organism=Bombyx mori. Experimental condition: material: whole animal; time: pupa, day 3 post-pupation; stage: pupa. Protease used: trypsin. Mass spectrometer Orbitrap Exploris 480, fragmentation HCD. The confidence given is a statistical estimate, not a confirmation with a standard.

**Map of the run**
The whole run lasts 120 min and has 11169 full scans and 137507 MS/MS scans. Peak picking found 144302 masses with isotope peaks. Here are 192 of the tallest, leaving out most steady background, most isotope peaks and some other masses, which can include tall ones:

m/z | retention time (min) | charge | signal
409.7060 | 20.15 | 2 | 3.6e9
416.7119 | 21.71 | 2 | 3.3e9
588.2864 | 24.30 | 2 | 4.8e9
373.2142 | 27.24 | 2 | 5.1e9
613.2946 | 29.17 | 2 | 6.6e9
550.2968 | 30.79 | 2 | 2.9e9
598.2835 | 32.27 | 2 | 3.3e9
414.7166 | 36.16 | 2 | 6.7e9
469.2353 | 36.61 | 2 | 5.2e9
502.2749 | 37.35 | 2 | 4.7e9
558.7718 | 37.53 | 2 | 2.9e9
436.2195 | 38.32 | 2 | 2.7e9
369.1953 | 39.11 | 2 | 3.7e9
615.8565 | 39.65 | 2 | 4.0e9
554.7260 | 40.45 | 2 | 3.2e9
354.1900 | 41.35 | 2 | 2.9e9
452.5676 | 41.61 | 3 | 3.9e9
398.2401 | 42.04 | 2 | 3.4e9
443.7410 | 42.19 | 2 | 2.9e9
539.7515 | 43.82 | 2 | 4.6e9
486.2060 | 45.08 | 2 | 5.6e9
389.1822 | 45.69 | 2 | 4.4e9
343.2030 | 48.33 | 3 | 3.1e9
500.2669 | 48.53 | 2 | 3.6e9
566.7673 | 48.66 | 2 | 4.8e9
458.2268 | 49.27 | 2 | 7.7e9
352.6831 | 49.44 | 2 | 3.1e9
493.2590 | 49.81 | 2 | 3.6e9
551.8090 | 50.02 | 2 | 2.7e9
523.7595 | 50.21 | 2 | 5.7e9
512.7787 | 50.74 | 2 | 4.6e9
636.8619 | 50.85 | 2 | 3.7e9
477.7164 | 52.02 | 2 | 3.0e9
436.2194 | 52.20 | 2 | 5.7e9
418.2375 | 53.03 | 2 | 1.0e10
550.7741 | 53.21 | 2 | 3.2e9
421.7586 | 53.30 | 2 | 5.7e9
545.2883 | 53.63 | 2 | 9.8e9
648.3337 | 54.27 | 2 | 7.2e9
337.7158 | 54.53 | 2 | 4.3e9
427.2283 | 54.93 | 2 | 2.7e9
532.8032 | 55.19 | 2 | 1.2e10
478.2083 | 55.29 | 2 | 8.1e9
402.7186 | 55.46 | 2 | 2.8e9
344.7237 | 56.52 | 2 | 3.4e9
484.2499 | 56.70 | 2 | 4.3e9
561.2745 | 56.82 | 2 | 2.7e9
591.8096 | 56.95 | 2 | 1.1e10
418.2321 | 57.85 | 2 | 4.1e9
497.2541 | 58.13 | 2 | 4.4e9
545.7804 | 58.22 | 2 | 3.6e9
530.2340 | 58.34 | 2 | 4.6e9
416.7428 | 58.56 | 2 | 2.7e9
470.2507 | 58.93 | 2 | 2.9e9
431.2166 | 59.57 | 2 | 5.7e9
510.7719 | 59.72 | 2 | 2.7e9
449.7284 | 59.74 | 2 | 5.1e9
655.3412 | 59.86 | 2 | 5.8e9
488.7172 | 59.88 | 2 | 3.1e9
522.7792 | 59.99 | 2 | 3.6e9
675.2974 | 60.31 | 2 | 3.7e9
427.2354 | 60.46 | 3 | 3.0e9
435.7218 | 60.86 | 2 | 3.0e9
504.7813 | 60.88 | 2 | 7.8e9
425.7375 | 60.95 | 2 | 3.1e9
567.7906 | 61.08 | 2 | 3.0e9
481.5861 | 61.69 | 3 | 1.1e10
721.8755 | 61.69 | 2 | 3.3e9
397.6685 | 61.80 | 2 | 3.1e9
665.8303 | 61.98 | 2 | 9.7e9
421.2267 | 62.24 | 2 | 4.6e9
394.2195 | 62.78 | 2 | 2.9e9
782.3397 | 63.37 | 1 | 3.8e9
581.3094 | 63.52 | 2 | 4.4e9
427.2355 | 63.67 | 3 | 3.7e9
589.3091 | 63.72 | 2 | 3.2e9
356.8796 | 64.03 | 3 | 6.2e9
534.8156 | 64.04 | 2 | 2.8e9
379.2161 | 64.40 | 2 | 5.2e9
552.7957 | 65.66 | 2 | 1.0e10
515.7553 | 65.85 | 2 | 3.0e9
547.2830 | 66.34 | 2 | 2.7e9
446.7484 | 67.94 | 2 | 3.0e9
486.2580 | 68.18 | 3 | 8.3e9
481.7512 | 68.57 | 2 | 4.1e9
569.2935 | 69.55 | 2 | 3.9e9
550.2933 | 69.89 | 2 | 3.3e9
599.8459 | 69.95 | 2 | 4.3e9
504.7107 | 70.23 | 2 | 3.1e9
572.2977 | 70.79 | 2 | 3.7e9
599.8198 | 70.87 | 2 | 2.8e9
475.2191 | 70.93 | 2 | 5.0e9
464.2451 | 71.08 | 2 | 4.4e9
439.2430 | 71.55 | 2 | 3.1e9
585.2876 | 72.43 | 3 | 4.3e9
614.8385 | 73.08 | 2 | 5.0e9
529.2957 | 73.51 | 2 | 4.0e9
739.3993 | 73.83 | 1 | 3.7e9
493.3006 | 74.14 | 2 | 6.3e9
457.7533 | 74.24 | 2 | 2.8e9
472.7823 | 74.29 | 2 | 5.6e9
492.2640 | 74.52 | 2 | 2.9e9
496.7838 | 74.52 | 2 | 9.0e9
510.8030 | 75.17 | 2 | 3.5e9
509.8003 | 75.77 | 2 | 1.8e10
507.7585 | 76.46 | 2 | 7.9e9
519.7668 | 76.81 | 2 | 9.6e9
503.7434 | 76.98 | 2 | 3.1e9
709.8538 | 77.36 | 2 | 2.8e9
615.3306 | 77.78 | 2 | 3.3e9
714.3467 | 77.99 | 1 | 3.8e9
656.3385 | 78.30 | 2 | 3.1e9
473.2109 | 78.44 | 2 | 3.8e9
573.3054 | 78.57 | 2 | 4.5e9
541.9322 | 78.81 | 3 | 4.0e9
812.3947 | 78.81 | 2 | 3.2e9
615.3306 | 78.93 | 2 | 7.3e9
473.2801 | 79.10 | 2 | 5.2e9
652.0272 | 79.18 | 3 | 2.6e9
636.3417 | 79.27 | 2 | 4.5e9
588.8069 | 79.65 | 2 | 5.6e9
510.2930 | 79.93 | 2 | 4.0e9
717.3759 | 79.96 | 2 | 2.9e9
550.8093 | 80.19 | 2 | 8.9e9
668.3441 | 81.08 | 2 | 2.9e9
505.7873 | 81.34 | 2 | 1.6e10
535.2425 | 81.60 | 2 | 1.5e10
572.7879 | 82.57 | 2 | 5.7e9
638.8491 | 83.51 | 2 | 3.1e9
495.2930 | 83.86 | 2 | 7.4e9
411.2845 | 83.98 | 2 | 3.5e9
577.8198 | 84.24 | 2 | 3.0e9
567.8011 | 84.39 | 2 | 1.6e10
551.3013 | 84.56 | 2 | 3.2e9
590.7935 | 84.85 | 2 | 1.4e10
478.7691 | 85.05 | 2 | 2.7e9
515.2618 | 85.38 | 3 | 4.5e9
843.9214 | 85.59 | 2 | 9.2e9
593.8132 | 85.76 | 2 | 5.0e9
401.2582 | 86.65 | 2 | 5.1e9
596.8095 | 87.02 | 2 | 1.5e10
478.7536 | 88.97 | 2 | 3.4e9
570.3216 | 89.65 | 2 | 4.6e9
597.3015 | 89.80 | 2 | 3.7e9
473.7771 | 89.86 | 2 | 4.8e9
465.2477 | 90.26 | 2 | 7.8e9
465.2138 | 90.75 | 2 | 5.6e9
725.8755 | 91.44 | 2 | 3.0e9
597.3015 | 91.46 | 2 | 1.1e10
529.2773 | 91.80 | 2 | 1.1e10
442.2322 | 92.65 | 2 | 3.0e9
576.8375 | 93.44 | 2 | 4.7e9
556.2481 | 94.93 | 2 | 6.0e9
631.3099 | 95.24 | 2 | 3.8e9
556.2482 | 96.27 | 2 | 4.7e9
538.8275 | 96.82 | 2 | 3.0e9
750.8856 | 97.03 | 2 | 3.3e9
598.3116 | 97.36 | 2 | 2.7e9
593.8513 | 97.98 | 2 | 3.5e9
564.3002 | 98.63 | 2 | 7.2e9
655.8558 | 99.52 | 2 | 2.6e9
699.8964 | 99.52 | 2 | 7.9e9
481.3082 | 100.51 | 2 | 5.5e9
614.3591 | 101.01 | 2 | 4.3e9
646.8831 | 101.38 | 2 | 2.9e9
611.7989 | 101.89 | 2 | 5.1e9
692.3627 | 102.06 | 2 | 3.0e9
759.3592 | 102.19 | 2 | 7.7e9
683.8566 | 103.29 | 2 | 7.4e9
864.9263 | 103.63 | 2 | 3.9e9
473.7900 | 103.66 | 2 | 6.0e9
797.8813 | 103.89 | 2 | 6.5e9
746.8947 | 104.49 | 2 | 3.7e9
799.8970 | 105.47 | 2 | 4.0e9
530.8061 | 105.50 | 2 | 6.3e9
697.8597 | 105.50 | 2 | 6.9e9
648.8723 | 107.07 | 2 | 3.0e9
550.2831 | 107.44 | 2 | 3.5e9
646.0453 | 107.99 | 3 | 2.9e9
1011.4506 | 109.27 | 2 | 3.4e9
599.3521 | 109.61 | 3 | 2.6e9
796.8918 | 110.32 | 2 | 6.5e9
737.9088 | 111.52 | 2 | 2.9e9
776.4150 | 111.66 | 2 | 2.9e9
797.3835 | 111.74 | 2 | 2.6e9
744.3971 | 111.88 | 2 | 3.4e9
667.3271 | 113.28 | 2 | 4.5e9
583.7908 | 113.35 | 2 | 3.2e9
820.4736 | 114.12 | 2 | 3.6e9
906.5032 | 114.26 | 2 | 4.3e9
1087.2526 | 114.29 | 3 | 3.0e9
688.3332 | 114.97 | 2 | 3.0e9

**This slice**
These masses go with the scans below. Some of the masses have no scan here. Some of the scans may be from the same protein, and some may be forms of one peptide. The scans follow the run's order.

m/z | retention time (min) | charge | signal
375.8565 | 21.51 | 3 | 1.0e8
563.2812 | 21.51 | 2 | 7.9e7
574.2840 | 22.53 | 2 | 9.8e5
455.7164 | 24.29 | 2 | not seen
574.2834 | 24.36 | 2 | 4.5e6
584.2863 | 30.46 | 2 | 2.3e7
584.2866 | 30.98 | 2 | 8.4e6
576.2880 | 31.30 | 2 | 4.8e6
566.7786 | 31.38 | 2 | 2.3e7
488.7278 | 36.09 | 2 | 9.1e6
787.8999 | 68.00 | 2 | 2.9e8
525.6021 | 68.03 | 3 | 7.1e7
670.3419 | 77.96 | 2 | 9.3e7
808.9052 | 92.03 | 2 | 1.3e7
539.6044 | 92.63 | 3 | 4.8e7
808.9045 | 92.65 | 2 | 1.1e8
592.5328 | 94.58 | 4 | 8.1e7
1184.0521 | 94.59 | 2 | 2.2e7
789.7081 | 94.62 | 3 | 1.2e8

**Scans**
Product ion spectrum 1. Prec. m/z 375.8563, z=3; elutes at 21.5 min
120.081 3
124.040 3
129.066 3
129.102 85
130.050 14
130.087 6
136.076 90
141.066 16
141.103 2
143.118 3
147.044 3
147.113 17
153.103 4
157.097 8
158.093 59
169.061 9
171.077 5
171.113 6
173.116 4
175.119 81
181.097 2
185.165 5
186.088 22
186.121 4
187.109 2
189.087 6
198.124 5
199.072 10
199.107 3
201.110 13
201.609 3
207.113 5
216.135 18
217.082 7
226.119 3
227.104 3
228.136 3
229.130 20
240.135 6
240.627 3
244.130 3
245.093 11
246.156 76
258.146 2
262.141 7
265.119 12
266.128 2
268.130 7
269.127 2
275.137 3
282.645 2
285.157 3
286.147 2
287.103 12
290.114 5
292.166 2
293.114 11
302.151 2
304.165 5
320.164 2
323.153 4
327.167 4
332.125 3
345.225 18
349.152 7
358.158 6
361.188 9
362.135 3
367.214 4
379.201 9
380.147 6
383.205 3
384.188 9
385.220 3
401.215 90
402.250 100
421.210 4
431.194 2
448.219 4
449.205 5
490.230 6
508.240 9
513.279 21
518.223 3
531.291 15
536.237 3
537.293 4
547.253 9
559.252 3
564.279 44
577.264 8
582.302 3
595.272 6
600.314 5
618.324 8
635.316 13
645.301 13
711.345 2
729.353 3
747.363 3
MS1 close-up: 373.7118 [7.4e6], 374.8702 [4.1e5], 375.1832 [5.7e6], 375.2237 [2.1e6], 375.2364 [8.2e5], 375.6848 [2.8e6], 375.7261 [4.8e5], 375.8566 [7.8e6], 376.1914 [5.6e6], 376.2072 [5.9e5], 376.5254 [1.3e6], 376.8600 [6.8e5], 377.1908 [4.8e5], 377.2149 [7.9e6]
Peak assignments: y4 at 402.250, immonium Y at 136.076, int GV-CO at 129.102, y1 at 175.119, y2 at 246.156, y1-NH3 at 158.093, y5-H2O at 513.279, y2-NH3 at 229.130, y3 at 345.225, b2 at 216.135, y5 at 531.291, int YE-CO at 265.119, int YE at 293.114, int ES-H2O at 199.072, b3 at 379.201, b4 at 508.240, b3-H2O at 361.188, b5-H2O at 577.264, int GV at 157.097, y6 at 618.324, int ES at 217.082, int VA at 171.113, int ES-CO at 189.087, int YES at 380.147, b4-H2O at 490.230, b5 at 595.272, b2-H2O at 198.124, y6-H2O at 600.314, y3^2 at 173.116, int KYE at 421.210, y4-NH3 at 385.220, int VA-CO at 143.118, int YES-H2O at 362.135, y7-H2O at 729.353, int GVA at 228.136, b2-NH3 at 199.107, y7 at 747.363, b3-H2O^2 at 181.097, int KY at 292.166
Peptide: SKYESEGVAR - 0.99
From: Myosin heavy chain, muscle (A0A8R2LWM4)

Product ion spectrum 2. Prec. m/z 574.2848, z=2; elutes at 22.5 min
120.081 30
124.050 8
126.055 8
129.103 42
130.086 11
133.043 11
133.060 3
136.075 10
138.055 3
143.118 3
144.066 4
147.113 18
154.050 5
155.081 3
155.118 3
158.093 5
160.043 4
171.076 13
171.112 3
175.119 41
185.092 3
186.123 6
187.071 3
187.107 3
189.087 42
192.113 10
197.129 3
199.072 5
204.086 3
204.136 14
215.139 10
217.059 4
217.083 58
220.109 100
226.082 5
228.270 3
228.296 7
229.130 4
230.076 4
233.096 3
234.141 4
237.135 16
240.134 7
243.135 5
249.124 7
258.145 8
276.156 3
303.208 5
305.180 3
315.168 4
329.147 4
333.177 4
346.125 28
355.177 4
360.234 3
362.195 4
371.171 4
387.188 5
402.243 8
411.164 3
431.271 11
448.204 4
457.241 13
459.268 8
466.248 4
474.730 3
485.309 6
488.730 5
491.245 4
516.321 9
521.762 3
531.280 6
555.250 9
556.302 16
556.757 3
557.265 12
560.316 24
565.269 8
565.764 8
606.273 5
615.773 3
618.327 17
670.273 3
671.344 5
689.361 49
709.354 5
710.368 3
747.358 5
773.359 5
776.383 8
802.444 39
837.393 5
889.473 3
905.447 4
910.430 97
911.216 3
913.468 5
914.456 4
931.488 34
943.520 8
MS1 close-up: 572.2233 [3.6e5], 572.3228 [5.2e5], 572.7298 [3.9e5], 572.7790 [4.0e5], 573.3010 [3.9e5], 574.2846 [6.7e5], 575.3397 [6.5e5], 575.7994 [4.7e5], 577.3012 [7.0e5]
Peak assignments: b2 at 217.083, y5 at 689.361, a2 at 189.087, y1 at 175.119, y6 at 802.444, y7 at 931.488, b3 at 346.125, y4 at 560.316, y7-H2O^2 at 457.241, y3 at 431.271, y7-H2O at 913.468, b2-H2O at 199.072, y1-NH3 at 158.093, y5-H2O at 671.344, y7-NH3 at 914.456, y7^2 at 466.248, y2 at 360.234, y8-H2O^2 at 521.762
Peptide: SEELEEAK(+57.02)R - 0.75
From: Myosin heavy chain, muscle (A0A8R2LWM4), if the peptide is right

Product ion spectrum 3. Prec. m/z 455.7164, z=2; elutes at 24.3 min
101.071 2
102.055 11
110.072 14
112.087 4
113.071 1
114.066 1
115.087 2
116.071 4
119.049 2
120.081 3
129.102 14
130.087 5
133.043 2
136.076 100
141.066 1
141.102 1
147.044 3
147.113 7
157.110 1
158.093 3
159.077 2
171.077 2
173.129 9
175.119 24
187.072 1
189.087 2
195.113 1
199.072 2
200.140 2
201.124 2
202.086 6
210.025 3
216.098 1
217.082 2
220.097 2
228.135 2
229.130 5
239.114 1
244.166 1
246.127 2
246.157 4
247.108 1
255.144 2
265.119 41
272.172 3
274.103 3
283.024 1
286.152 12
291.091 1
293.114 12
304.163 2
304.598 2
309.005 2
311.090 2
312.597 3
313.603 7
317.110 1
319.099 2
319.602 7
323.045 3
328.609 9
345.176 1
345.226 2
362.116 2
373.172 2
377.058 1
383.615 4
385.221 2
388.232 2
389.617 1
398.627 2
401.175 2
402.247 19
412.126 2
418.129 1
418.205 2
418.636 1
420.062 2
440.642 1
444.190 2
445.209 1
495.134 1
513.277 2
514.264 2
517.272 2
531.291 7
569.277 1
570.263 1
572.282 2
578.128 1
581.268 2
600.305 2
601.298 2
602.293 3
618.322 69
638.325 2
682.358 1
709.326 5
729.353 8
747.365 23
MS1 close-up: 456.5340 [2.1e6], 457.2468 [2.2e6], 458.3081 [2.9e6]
Against scan 1, the neutral mass is about 215.13 Da lighter. Recurring here: scan 1's y1, y2, y3, y4, y5, y6 and y7. Shifted by that mass: that scan's b4 to 293.114 (b2 here).
Peak assignments: immonium Y at 136.076, y6 at 618.322, a2 at 265.119, y1 at 175.119, y7 at 747.365, y4 at 402.247, b2 at 293.114, immonium E at 102.055, y7-H2O at 729.353, y5 at 531.291, y2-NH3 at 229.130, immonium R-NH3 at 112.087, y2 at 246.157, int SEG at 274.103, y1-NH3 at 158.093, int ES at 217.082, y5-NH3 at 514.264, int EG-CO at 159.077, int ES-CO at 189.087, y6-H2O at 600.305, int ES-H2O at 199.072, y6-NH3 at 601.298, y4-NH3 at 385.221, int GVA at 228.135, int SEGV at 373.172, y5-H2O at 513.277, y3 at 345.226, int EG at 187.072, y1-H2O at 157.110
Peptide: YESEGVAR - 0.99
From: Myosin heavy chain, muscle (A0A8R2LWM4)

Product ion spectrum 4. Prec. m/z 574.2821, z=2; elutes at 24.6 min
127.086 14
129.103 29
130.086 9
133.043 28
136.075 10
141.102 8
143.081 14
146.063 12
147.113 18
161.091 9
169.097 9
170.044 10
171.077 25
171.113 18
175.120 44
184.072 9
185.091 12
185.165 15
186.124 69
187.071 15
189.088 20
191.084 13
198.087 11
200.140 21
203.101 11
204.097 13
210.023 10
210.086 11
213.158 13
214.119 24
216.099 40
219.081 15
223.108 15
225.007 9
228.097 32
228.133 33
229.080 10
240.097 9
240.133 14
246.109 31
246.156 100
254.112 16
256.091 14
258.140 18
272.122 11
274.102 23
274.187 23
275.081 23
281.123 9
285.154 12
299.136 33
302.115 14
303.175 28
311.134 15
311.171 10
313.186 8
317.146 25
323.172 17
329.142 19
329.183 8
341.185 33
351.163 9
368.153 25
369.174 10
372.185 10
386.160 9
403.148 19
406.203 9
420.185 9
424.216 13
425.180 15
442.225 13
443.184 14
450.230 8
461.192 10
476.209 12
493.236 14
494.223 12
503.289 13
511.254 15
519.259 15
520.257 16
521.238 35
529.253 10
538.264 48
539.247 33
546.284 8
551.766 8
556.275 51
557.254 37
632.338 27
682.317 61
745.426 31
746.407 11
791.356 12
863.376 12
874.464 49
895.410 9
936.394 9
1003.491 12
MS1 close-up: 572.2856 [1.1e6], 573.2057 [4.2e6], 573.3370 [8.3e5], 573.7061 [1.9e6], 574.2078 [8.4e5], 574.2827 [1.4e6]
Peak assignments: y7 at 874.464, y1 at 175.120, y6 at 745.426, a2 at 246.109, y5 at 632.338, b2 at 274.102, b3 at 403.148, b2-H2O at 256.091, y4 at 503.289, y8 at 1003.491
Peptide: (+57.02)-SEELEEAKR - 0.30 / SE(+57.02)ELEEAKR - 0.10
From: Myosin heavy chain, muscle (A0A8R2LWM4), if the peptide is right

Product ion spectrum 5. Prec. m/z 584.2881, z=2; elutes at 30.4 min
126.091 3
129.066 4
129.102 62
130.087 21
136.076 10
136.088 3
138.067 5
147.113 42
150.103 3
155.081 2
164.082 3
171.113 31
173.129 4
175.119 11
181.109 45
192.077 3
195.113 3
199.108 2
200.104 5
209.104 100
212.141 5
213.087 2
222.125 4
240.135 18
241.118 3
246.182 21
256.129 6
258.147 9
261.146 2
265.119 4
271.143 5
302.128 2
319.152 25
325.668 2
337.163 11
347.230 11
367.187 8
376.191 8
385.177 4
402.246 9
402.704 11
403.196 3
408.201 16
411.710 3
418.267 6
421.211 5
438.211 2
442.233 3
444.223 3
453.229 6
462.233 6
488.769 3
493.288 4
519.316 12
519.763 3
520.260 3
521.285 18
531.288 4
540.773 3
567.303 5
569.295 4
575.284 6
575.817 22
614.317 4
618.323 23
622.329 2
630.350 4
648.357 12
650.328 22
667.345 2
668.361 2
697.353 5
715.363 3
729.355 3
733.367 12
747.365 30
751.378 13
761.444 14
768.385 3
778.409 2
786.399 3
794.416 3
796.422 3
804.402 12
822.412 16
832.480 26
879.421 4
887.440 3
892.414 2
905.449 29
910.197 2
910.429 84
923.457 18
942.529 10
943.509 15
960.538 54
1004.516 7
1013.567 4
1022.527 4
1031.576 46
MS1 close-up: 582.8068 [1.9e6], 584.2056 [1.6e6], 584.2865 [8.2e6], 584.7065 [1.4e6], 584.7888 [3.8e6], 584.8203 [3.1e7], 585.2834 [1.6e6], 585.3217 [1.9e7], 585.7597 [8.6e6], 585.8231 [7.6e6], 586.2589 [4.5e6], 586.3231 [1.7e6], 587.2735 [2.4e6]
Against scan 1, this peptide measures about 42.01 Da heavier. Shared peaks include scan 1's y1, y4, y5, y6 and y7. Moved by the same mass: scan 1's b2 to 258.147, b3 to 421.211.
Peak assignments: y8 at 910.429, y7 at 747.365, y6 at 618.323, b2-H2O at 240.135, y1 at 175.119, immonium Y at 136.076, b2 at 258.147, y4 at 402.246, precursor-H2O^2 at 575.284, b3 at 421.211, y5 at 531.288, y7-H2O at 729.355, b3-H2O at 403.196, y9^2 M+1 at 520.260, y9^2 at 519.763, b2-NH3 at 241.118, y8-H2O at 892.414
Peptide: (+42.01)-SKYESEGVAR - 0.99
From: Myosin heavy chain, muscle (A0A8R2LWM4)
Another precursor seems to contribute: HAQAIETATVK/2 at m/z 584.82, with y1 at 147.113, b2 at 209.104, y2 at 246.182, b3 at 337.163, y3 at 347.230, b4 at 408.201, y4 at 418.267, y5 at 519.316, b5 at 521.285, y6 at 648.357, b6 at 650.328, b7 at 751.378, y7 at 761.444, b8 at 822.412, y8 at 832.480, b9 at 923.457, y9 at 960.538, b10 at 1022.527, y10 at 1031.576

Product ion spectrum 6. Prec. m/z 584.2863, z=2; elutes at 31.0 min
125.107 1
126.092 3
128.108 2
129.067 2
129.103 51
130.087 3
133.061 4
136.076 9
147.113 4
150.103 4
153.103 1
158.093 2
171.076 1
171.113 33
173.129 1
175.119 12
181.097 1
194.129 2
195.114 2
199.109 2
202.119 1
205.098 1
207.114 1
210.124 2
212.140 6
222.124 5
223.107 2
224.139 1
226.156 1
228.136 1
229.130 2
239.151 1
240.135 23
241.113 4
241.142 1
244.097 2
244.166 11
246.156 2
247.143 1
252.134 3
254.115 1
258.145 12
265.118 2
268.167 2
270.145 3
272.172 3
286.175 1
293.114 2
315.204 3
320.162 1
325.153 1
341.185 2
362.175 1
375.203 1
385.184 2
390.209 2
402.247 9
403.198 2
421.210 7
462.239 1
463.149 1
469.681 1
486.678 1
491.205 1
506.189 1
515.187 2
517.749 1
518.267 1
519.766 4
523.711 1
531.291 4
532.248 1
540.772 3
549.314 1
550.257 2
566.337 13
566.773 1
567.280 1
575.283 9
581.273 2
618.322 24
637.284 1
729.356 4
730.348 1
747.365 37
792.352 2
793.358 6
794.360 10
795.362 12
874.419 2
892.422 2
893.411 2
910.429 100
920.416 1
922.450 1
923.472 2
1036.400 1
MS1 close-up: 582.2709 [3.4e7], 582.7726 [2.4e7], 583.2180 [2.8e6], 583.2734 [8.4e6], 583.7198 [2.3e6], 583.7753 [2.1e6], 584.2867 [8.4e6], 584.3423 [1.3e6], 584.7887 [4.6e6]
The same precursor as scan 5. The peaks in common include that scan's b3, y1, y4, y5, y6, y7, y8 and y9^2.
Peak assignments: y8 at 910.429, y7 at 747.365, int VA at 171.113, y6 at 618.322, b2-H2O at 240.135, b2 at 258.145, y1 at 175.119, precursor-H2O^2 at 575.283, immonium Y at 136.076, y4 at 402.247, b3 at 421.210, y5 at 531.291, y9^2 at 519.766, y7-H2O at 729.356, b3-H2O at 403.198, y2 at 246.156, y8-H2O at 892.422, y1-NH3 at 158.093, b4 at 550.257, int YE at 293.114, int YE-CO at 265.118, y2-NH3 at 229.130, int GVA at 228.136, b5 at 637.284
Peptide: (+42.01)-SKYESEGVAR - 0.99
From: Myosin heavy chain, muscle (A0A8R2LWM4)

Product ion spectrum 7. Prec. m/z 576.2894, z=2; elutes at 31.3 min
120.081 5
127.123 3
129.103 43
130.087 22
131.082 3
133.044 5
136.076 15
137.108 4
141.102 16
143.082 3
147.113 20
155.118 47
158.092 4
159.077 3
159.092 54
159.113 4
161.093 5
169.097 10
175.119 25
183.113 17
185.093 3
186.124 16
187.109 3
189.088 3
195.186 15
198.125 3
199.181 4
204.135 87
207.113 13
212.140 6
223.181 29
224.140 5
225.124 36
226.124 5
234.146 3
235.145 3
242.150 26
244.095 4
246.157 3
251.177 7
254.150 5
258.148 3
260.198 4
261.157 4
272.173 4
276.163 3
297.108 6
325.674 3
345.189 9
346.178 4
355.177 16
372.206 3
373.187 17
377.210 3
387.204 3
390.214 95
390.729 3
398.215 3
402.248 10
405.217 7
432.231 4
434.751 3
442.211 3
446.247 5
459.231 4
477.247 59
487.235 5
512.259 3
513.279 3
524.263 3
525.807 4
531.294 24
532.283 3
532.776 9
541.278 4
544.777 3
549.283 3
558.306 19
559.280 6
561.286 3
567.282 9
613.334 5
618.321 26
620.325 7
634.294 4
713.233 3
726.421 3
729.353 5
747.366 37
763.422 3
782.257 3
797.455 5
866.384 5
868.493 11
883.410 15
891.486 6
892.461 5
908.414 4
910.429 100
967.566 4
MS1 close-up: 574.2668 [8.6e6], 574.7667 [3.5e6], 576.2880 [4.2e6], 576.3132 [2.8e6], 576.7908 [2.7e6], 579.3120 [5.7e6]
Against scan 1, this peptide measures about 26.02 Da heavier. Recurring here: that scan's y1, y2, y4, y5, y6 and y7. Moved by the same mass: that scan's b2 to 242.150, b3 to 405.217.
Peak assignments: y8 at 910.429, y7 at 747.366, b2-NH3 at 225.124, b2 at 242.150, y6 at 618.321, y1 at 175.119, y5 at 531.294, immonium Y at 136.076, y4 at 402.248, precursor-H2O^2 at 567.282, b3 at 405.217, b2-H2O at 224.140, y7-H2O at 729.353, y1-NH3 at 158.092, b3-H2O at 387.204, y5-H2O at 513.279, y2 at 246.157
Peptide: (+26.02)-SKYESEGVAR - 0.60
From: Myosin heavy chain, muscle (A0A8R2LWM4), if the peptide is right

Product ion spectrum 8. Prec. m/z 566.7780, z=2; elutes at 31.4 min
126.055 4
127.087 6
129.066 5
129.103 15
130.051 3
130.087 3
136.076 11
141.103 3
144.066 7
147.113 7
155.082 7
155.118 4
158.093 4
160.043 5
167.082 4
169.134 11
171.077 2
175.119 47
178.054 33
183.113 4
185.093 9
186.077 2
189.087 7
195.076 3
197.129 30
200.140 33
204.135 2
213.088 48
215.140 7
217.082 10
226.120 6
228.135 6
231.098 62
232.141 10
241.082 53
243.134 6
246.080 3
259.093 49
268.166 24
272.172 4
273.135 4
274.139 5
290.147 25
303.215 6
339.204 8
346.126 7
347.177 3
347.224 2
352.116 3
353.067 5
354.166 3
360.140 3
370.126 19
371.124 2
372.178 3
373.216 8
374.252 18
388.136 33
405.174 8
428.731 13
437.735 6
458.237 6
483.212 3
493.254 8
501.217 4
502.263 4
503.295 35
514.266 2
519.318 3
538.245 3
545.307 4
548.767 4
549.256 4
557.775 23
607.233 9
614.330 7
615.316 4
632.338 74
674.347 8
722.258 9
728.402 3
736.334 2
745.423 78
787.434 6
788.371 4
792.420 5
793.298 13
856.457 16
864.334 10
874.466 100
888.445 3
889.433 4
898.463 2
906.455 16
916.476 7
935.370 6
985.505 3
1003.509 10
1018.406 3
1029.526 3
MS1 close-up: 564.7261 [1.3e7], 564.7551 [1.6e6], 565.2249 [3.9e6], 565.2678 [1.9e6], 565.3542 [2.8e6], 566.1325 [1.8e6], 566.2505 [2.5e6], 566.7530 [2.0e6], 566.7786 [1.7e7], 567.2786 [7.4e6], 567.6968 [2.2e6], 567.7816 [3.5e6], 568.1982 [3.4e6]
Peak assignments: y7 at 874.466, y6 at 745.423, y5 at 632.338, a2 at 231.098, b2-H2O at 241.082, b2 at 259.093, y1 at 175.119, y4 at 503.295, b3 at 388.136, int AK at 200.140, precursor-H2O^2 at 557.775, b3-H2O at 370.126, y3 at 374.252, y7-H2O at 856.457, y7-H2O^2 at 428.731, y8 at 1003.509, y8-H2O^2 at 493.254, y6^2 at 373.216, y5-H2O at 614.330, int EL-CO at 215.140, y7^2 at 437.735, int EL at 243.134, y2 at 303.215, y5-NH3 at 615.316, y8^2 at 502.263, y1-NH3 at 158.093, b4 at 501.217, a3 at 360.140, int EEL at 372.178, int EEL-H2O at 354.166, y8-H2O at 985.505, b4-H2O at 483.212, y6-NH3 at 728.402, b1 at 130.051
Peptide: (+42.01)-SEELEEAKR - 0.85
From: Myosin heavy chain, muscle (A0A8R2LWM4)

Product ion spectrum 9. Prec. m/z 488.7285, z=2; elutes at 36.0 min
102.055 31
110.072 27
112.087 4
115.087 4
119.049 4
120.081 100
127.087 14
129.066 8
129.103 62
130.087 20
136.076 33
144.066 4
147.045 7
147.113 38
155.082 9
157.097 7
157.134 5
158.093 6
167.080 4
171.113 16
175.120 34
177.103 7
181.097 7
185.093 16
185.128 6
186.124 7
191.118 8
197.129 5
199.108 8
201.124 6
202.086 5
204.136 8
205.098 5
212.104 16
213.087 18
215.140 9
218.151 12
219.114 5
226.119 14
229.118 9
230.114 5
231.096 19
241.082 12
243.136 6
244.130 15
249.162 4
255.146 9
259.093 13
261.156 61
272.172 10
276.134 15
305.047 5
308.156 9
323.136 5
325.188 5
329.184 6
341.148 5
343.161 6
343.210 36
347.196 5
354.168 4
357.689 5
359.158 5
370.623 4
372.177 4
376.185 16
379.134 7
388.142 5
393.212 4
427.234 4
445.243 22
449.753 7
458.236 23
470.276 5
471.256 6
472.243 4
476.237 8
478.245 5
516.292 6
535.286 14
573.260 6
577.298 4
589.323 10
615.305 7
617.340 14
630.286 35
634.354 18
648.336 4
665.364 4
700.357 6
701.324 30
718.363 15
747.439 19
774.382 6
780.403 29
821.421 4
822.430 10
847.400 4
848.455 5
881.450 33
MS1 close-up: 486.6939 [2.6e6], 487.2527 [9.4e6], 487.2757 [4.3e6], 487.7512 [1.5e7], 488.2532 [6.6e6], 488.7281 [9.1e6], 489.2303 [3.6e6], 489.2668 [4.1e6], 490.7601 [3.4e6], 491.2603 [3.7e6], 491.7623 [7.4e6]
Compared with scan 8, the neutral mass is about 156.10 Da lighter. Shared peaks include scan 8's b2. Shifted by that mass: scan 8's y2 to 147.113 (y1 here), y3 to 218.151 (y2 here), y4 to 347.196 (y3 here), y5 to 476.237 (y4 here), y6 to 589.323 (y5 here).
Peak assignments: y1-H2O at 129.103, y1 at 147.113, a1 at 102.055, y1-NH3 at 130.087, a2 at 231.096, y6 at 718.363, b2 at 259.093, y2 at 218.151, b2-H2O at 241.082, y5 at 589.323, y4 at 476.237, y2-NH3 at 201.124, y3-H2O at 329.184, y6-H2O at 700.357, y3 at 347.196, y7 at 847.400
Peptide: (+42.01)-SEELEEAK - 0.85
From: Myosin heavy chain, muscle (A0A8R2LWM4)

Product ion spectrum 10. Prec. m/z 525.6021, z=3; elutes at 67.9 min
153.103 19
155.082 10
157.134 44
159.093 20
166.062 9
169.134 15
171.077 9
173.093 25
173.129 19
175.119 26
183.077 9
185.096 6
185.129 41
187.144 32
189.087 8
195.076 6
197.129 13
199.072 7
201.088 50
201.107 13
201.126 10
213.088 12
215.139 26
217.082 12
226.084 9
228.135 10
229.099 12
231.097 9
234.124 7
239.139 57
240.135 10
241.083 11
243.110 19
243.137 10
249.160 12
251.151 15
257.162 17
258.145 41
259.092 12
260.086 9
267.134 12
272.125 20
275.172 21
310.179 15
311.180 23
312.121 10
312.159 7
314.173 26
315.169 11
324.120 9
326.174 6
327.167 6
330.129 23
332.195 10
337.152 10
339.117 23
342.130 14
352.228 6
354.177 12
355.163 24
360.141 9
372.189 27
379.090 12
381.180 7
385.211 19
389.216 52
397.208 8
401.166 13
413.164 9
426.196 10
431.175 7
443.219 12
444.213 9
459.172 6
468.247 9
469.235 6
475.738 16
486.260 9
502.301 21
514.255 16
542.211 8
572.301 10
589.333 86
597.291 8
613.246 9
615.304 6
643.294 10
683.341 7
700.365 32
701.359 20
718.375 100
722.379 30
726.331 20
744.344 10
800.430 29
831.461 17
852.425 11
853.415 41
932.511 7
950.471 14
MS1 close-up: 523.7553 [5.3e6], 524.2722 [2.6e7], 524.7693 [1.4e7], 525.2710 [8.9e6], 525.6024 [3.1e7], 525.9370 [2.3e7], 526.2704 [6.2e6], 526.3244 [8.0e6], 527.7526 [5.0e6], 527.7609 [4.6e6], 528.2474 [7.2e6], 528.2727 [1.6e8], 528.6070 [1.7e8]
Peak assignments: y6 at 718.375, y5 at 589.333, y3 at 389.216, a2 at 157.134, b2 at 185.129, y2-NH3 at 258.145, y6-H2O at 700.365, y3-NH3 at 372.189, b3 at 314.173, int EAE at 330.129, y2 at 275.172, y4 at 502.301, b7-H2O at 726.331, int AEA at 272.125, b4 at 385.211, y2-H2O at 257.162, y7 at 831.461, b5 at 514.255, int EET-H2O at 342.130, int AEAE at 401.166, int SLN at 315.169, b7 at 744.344, int EAE-H2O at 312.121, b6 at 643.294, y5-NH3 at 572.301, int ESLN at 444.213, int EET at 360.141, a5 at 486.260, y8 at 932.511, a6 at 615.304, int EAEE at 459.172
Peptide: LAEAEETIESLNQK - 0.99
From: Myosin heavy chain, muscle (A0A8R2LWM4)

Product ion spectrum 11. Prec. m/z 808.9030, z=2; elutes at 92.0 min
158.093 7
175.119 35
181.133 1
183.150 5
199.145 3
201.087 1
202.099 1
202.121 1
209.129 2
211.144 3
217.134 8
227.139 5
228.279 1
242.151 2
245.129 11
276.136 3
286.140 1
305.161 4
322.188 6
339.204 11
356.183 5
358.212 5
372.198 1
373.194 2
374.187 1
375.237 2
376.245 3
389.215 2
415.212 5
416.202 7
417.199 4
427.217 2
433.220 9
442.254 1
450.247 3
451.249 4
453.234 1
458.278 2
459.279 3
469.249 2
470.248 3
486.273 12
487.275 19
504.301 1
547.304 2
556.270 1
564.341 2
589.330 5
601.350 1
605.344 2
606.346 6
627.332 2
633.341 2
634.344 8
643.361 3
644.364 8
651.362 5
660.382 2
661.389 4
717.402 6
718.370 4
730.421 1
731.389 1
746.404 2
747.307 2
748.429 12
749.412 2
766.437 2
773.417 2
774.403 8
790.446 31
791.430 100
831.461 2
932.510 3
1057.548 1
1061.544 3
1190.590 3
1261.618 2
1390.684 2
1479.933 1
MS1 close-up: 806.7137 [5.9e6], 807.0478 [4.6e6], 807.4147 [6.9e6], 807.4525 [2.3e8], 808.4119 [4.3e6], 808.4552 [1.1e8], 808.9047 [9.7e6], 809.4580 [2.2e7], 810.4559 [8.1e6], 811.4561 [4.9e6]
Peak assignments: y5 at 589.330, b2 at 227.139, b3 at 356.183, y6 at 718.370, a2 at 199.145, y10 at 1190.590, y8 at 932.510, y9 at 1061.544, y3 at 389.215, y11 at 1261.618, b2-H2O at 209.129, b4 at 427.217, y12 at 1390.684, y7 at 831.461, b5 at 556.270
Peptide: (+42.01)-LAEAEETIESLNQK - 0.40
From: Myosin heavy chain, muscle (A0A8R2LWM4), if the peptide is right

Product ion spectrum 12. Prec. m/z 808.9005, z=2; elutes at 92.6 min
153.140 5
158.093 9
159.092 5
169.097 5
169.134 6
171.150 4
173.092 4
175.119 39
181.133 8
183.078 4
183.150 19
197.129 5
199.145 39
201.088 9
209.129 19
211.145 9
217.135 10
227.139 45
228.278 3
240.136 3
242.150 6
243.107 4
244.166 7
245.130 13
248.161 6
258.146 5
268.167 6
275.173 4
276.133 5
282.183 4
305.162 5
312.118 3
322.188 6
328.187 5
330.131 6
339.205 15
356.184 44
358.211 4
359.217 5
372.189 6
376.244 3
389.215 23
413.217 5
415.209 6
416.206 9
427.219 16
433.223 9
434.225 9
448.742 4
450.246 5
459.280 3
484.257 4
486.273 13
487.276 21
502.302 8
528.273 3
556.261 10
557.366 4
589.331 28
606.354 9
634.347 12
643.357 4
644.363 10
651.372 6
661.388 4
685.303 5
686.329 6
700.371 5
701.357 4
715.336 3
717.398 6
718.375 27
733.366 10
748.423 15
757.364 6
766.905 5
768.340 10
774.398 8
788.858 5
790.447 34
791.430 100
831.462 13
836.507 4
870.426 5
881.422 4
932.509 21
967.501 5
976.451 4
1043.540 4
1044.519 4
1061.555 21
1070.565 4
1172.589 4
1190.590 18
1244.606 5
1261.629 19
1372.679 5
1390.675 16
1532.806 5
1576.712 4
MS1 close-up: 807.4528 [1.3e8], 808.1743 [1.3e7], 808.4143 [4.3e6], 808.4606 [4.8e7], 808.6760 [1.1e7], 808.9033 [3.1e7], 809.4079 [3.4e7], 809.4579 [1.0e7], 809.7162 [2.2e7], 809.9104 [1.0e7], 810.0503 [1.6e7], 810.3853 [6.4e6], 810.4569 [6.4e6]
Compared with scan 10, the neutral mass is about 42.00 Da heavier. Recurring here: that scan's y2, y3, y4, y5, y6, y7 and y8. Moved by the same mass: that scan's b3 to 356.184, b4 to 427.219, b5 to 556.261, b6 to 685.303.
Peak assignments: b2 at 227.139, b3 at 356.184, a2 at 199.145, y5 at 589.331, y6 at 718.375, y3 at 389.215, y8 at 932.509, y9 at 1061.555, y11 at 1261.629, b2-H2O at 209.129, y10 at 1190.590, y12 at 1390.675, b4 at 427.219, y7 at 831.462, b5 at 556.261, b7-H2O at 768.340, int AE at 201.088, y4 at 502.302, y3-NH3 at 372.189, int EAE at 330.131, y12-H2O at 1372.679, y11-NH3 at 1244.606, y2-NH3 at 258.146, y6-H2O at 700.371, b6 at 685.303, a3 at 328.187, y6-NH3 at 701.357, b8-H2O at 881.422, y2 at 275.173, int AE-CO at 173.092, y9-NH3 at 1044.519, y10-H2O at 1172.589, int NQ at 243.107, y9-H2O at 1043.540, int AE-H2O at 183.078, int EAE-H2O at 312.118
Peptide: (+42.01)-LAEAEETIESLNQK - 0.85
From: Myosin heavy chain, muscle (A0A8R2LWM4)

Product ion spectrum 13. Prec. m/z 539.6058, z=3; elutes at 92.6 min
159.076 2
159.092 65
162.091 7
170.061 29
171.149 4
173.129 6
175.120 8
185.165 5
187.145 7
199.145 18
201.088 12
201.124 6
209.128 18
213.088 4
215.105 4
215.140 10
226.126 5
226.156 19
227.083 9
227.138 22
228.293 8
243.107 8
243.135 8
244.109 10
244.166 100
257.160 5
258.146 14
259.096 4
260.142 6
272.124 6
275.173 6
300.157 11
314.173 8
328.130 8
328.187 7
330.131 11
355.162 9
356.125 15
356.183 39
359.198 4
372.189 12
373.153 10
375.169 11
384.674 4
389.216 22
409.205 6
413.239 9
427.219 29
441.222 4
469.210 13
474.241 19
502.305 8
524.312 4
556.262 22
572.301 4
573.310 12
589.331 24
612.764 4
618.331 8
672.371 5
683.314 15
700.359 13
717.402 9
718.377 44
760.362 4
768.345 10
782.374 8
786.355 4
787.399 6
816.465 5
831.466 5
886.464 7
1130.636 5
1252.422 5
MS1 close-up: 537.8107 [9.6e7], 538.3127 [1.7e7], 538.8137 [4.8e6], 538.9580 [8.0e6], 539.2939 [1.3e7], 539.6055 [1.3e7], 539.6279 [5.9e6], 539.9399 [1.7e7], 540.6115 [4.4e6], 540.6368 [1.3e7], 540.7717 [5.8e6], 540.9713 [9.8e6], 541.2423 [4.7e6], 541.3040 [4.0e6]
The same neutral mass as scan 12, at another charge and at about the same time. Recurring here: scan 12's b4, b5, y2, y3, y4, y5, y6 and y7.
Peak assignments: y6 at 718.377, b3 at 356.183, b4 at 427.219, y5 at 589.331, b2 at 227.138, b5 at 556.262, y3 at 389.216, a2 at 199.145, b2-H2O at 209.128, y2-NH3 at 258.146, y6-H2O at 700.359, y3-NH3 at 372.189, int EAE at 330.131, b7-H2O at 768.345, y4 at 502.305, a3 at 328.187, b4-H2O at 409.205, y2 at 275.173, int AEA at 272.124, y2-H2O at 257.160, y7 at 831.466, b7 at 786.355, y5-NH3 at 572.301
Peptide: (+42.01)-LAEAEETIESLNQK - 0.90
From: Myosin heavy chain, muscle (A0A8R2LWM4)

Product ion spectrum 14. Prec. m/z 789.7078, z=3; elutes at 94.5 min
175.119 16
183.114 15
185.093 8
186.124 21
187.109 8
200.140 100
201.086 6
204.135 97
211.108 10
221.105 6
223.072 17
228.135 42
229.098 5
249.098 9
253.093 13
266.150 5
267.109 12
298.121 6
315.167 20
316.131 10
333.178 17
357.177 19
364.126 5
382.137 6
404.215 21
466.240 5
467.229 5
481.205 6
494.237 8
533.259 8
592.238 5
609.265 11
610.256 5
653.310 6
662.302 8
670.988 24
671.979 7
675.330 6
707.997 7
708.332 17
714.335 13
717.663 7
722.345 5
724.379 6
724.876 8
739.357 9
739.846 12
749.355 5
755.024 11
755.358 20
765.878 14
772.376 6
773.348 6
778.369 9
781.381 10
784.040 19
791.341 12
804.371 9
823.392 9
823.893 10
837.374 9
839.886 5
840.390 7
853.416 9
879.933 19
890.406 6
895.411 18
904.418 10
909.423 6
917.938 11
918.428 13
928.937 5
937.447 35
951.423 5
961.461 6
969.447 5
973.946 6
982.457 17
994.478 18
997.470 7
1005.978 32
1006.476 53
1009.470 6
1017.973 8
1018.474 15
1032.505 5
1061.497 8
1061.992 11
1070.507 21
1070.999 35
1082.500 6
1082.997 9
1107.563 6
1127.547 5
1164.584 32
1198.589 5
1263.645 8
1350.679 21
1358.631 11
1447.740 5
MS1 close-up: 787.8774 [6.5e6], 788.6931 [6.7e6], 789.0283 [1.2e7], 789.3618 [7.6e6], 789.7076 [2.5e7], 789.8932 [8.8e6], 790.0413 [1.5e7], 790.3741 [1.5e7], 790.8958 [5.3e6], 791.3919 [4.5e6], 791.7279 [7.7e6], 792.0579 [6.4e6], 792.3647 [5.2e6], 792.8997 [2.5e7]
Peak assignments: a2 at 200.140, y2 at 204.135, y17^2 M+1 at 1006.476, b2 at 228.135, y16^2 at 937.447, y17^2 at 1005.978, y17^3 at 670.988, y18^2 at 1070.507, y2-H2O at 186.124, y4 at 404.215, y3-H2O at 315.167, y15^2 at 879.933, precursor-NH3^3 at 784.040, b3 at 357.177, y3 at 333.178, b16^2 at 982.457, y9 at 1018.474, y13^2 at 765.878, int HD at 253.093, int EH at 267.109, y7 at 791.341, y18-NH3^2 at 1061.992, b15^2 at 917.938, b5 at 609.265, y14^2 M+1 at 823.893, b2-NH3 at 211.108, b18^2 M+1 at 1082.997, b14^2 at 853.416, b7 at 837.374, int EH-H2O at 249.098, b12^2 at 739.357, y14^2 at 823.392, b4 at 494.237, y6 at 662.302, y5 at 533.259, b17^2 at 1017.973, y18-H2O^2 at 1061.497, y2-NH3 at 187.109, y17-NH3^2 at 997.470, int EHD at 382.137, b18^2 at 1082.500, b11^2 at 675.330, b15-NH3^2 at 909.423, b17-NH3^2 at 1009.470, int EA at 201.086, b16-NH3^2 at 973.946, y8 at 890.406, int HDLD at 481.205, b5-NH3 at 592.238, y16-NH3^2 at 928.937, int EHD-H2O at 364.126, b6 at 722.345, a4 at 466.240, b8 at 951.423
Peptide: NLEHDLDNIREQVEEEAEGK - 0.99
From: Myosin heavy chain, muscle (A0A8R2LWM4)

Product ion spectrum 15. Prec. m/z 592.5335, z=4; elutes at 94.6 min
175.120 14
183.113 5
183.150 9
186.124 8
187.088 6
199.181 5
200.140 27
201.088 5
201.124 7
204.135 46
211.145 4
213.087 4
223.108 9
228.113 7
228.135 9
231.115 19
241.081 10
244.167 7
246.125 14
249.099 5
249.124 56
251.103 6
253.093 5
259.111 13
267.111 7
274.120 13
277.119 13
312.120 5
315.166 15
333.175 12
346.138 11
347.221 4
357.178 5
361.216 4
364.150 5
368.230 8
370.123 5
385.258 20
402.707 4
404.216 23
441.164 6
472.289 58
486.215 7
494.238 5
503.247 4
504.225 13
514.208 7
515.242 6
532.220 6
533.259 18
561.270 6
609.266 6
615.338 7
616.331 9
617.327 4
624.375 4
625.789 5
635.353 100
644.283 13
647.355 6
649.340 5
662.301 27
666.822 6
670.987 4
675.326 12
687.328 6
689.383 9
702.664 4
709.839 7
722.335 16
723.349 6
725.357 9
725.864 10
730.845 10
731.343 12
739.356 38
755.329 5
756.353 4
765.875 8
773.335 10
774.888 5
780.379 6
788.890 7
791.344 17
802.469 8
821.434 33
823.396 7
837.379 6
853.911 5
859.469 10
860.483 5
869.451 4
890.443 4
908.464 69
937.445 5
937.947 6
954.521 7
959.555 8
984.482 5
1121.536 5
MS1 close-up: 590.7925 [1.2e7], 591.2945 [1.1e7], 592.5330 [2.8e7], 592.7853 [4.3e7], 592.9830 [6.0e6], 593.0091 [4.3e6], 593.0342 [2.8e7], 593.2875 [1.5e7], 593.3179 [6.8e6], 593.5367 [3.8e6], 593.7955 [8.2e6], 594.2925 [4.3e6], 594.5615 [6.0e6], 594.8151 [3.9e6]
Same neutral mass as scan 14, in a different charge state and at about the same time. The peaks in common include scan 14's y4, y5, y6, y7, y13^2, y14^2, y16^2 and y17^3.
Peak assignments: y2 at 204.135, b12^2 at 739.356, a2 at 200.140, y6 at 662.301, y4 at 404.216, y5 at 533.259, y7 at 791.344, y3-H2O at 315.166, y6-H2O at 644.283, b11^2 at 675.326, y3 at 333.175, b12-NH3^2 M+1 at 731.343, y7-H2O at 773.335, b12-NH3^2 at 730.845, b2 at 228.135, y13^2 at 765.875, y2-H2O at 186.124, y14^2 at 823.396, b13^2 at 788.890, y5-H2O at 515.242, b5 at 609.266, b11-NH3^2 at 666.822, b13-NH3^2 at 780.379, y16^2 M+1 at 937.947, b7 at 837.379, b3 at 357.178, b4 at 494.238, y16^2 at 937.445, y17^3 at 670.987
Peptide: NLEHDLDNIREQVEEEAEGK - 0.99
From: Myosin heavy chain, muscle (A0A8R2LWM4)

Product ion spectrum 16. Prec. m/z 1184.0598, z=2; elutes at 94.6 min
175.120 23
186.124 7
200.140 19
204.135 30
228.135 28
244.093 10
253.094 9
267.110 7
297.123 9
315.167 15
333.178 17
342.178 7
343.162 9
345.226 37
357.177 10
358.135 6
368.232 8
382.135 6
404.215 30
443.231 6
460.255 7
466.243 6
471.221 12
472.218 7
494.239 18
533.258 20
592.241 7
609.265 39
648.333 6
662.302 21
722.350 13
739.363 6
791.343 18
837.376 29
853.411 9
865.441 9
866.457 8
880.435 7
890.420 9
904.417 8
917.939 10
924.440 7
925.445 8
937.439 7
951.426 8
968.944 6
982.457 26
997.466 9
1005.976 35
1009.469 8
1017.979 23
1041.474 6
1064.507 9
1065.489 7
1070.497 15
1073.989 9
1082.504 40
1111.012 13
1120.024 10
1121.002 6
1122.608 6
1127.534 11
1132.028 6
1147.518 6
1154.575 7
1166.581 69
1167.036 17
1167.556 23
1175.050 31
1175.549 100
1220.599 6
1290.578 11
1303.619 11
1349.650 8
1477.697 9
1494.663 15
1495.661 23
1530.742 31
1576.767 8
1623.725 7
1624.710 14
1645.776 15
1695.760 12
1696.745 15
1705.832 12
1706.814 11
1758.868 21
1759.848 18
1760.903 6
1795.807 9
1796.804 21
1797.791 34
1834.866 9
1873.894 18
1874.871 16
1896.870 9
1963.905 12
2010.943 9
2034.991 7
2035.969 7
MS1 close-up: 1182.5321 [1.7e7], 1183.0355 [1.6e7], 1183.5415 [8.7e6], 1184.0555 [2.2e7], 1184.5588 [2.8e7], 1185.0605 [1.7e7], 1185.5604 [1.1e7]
Same neutral mass as scan 15, in a different charge state and at about the same time. Shared peaks include scan 15's b12^2, y2, y3, y4, y5, y6, y7 and y16^2.
Peak assignments: precursor-NH3^2 at 1175.549, b18^2 at 1082.504, b5 at 609.265, y17^2 at 1005.976, y13 at 1530.742, precursor-H2O^2 at 1175.050, y4 at 404.215, y2 at 204.135, b7 at 837.376, b2 at 228.135, b16^2 at 982.457, b17^2 at 1017.979, y15 at 1758.868, y6 at 662.302, y5 at 533.258, a2 at 200.140, b4 at 494.239, y16 at 1873.894, y7 at 791.343, y3 at 333.178, y18^2 at 1070.497, y14 at 1645.776, y3-H2O at 315.167, b19^2 at 1111.012, b6 at 722.350, b16 at 1963.905, b14 at 1705.832, y11 at 1303.619, b3 at 357.177, b15^2 at 917.939, y17 at 2010.943, b15 at 1834.866, b9 at 1064.507, b18-NH3^2 at 1073.989, y17-NH3^2 at 997.466, b14^2 at 853.411, int HD at 253.094, b12 at 1477.697, y8 at 890.420, int LDN at 343.162, b13 at 1576.767, b8 at 951.426, b17-NH3^2 at 1009.469, b11 at 1349.650, y2-H2O at 186.124, y16^2 at 937.439, b5-NH3 at 592.241, int EH at 267.110, y10 at 1147.518, a4 at 466.243, int EHD at 382.135, b12^2 at 739.363, b10 at 1220.599
Peptide: NLEHDLDNIREQVEEEAEGK - 0.99
From: Myosin heavy chain, muscle (A0A8R2LWM4)

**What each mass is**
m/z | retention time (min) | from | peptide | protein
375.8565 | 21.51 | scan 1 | SKYESEGVAR | Myosin heavy chain, muscle (A0A8R2LWM4)
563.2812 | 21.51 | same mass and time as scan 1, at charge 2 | SKYESEGVAR | Myosin heavy chain, muscle (A0A8R2LWM4)
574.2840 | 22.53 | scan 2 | SEELEEAK(+57.02)R (uncertain) | Myosin heavy chain, muscle (A0A8R2LWM4), if the peptide is right
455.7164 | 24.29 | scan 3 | YESEGVAR | Myosin heavy chain, muscle (A0A8R2LWM4)
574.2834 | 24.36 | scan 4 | (+57.02)-SEELEEAKR (only a guess) | Myosin heavy chain, muscle (A0A8R2LWM4), if the peptide is right
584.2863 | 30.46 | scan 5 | (+42.01)-SKYESEGVAR | Myosin heavy chain, muscle (A0A8R2LWM4)
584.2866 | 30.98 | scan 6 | (+42.01)-SKYESEGVAR | Myosin heavy chain, muscle (A0A8R2LWM4)
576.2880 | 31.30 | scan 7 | (+26.02)-SKYESEGVAR (uncertain) | Myosin heavy chain, muscle (A0A8R2LWM4), if the peptide is right
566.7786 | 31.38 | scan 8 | (+42.01)-SEELEEAKR | Myosin heavy chain, muscle (A0A8R2LWM4)
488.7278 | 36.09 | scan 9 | (+42.01)-SEELEEAK | Myosin heavy chain, muscle (A0A8R2LWM4)
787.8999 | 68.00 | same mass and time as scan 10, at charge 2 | LAEAEETIESLNQK | Myosin heavy chain, muscle (A0A8R2LWM4)
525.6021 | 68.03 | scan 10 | LAEAEETIESLNQK | Myosin heavy chain, muscle (A0A8R2LWM4)
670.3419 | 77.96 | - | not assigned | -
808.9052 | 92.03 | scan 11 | (+42.01)-LAEAEETIESLNQK (only a guess) | Myosin heavy chain, muscle (A0A8R2LWM4), if the peptide is right
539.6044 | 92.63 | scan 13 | (+42.01)-LAEAEETIESLNQK | Myosin heavy chain, muscle (A0A8R2LWM4)
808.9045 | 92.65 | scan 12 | (+42.01)-LAEAEETIESLNQK | Myosin heavy chain, muscle (A0A8R2LWM4)
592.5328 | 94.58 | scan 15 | NLEHDLDNIREQVEEEAEGK | Myosin heavy chain, muscle (A0A8R2LWM4)
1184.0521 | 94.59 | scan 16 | NLEHDLDNIREQVEEEAEGK | Myosin heavy chain, muscle (A0A8R2LWM4)
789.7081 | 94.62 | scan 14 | NLEHDLDNIREQVEEEAEGK | Myosin heavy chain, muscle (A0A8R2LWM4)

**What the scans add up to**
- Scans 1, 3, 5, 6, 8, 9, 10, 12, 13, 14, 15 and 16: 6 peptides of Myosin heavy chain, muscle (A0A8R2LWM4). These scans cover residues 1338-1357, 1376-1394 and 1400-1413 of its 1965 residues. Scans 2, 4, 7 and 11 may belong here too.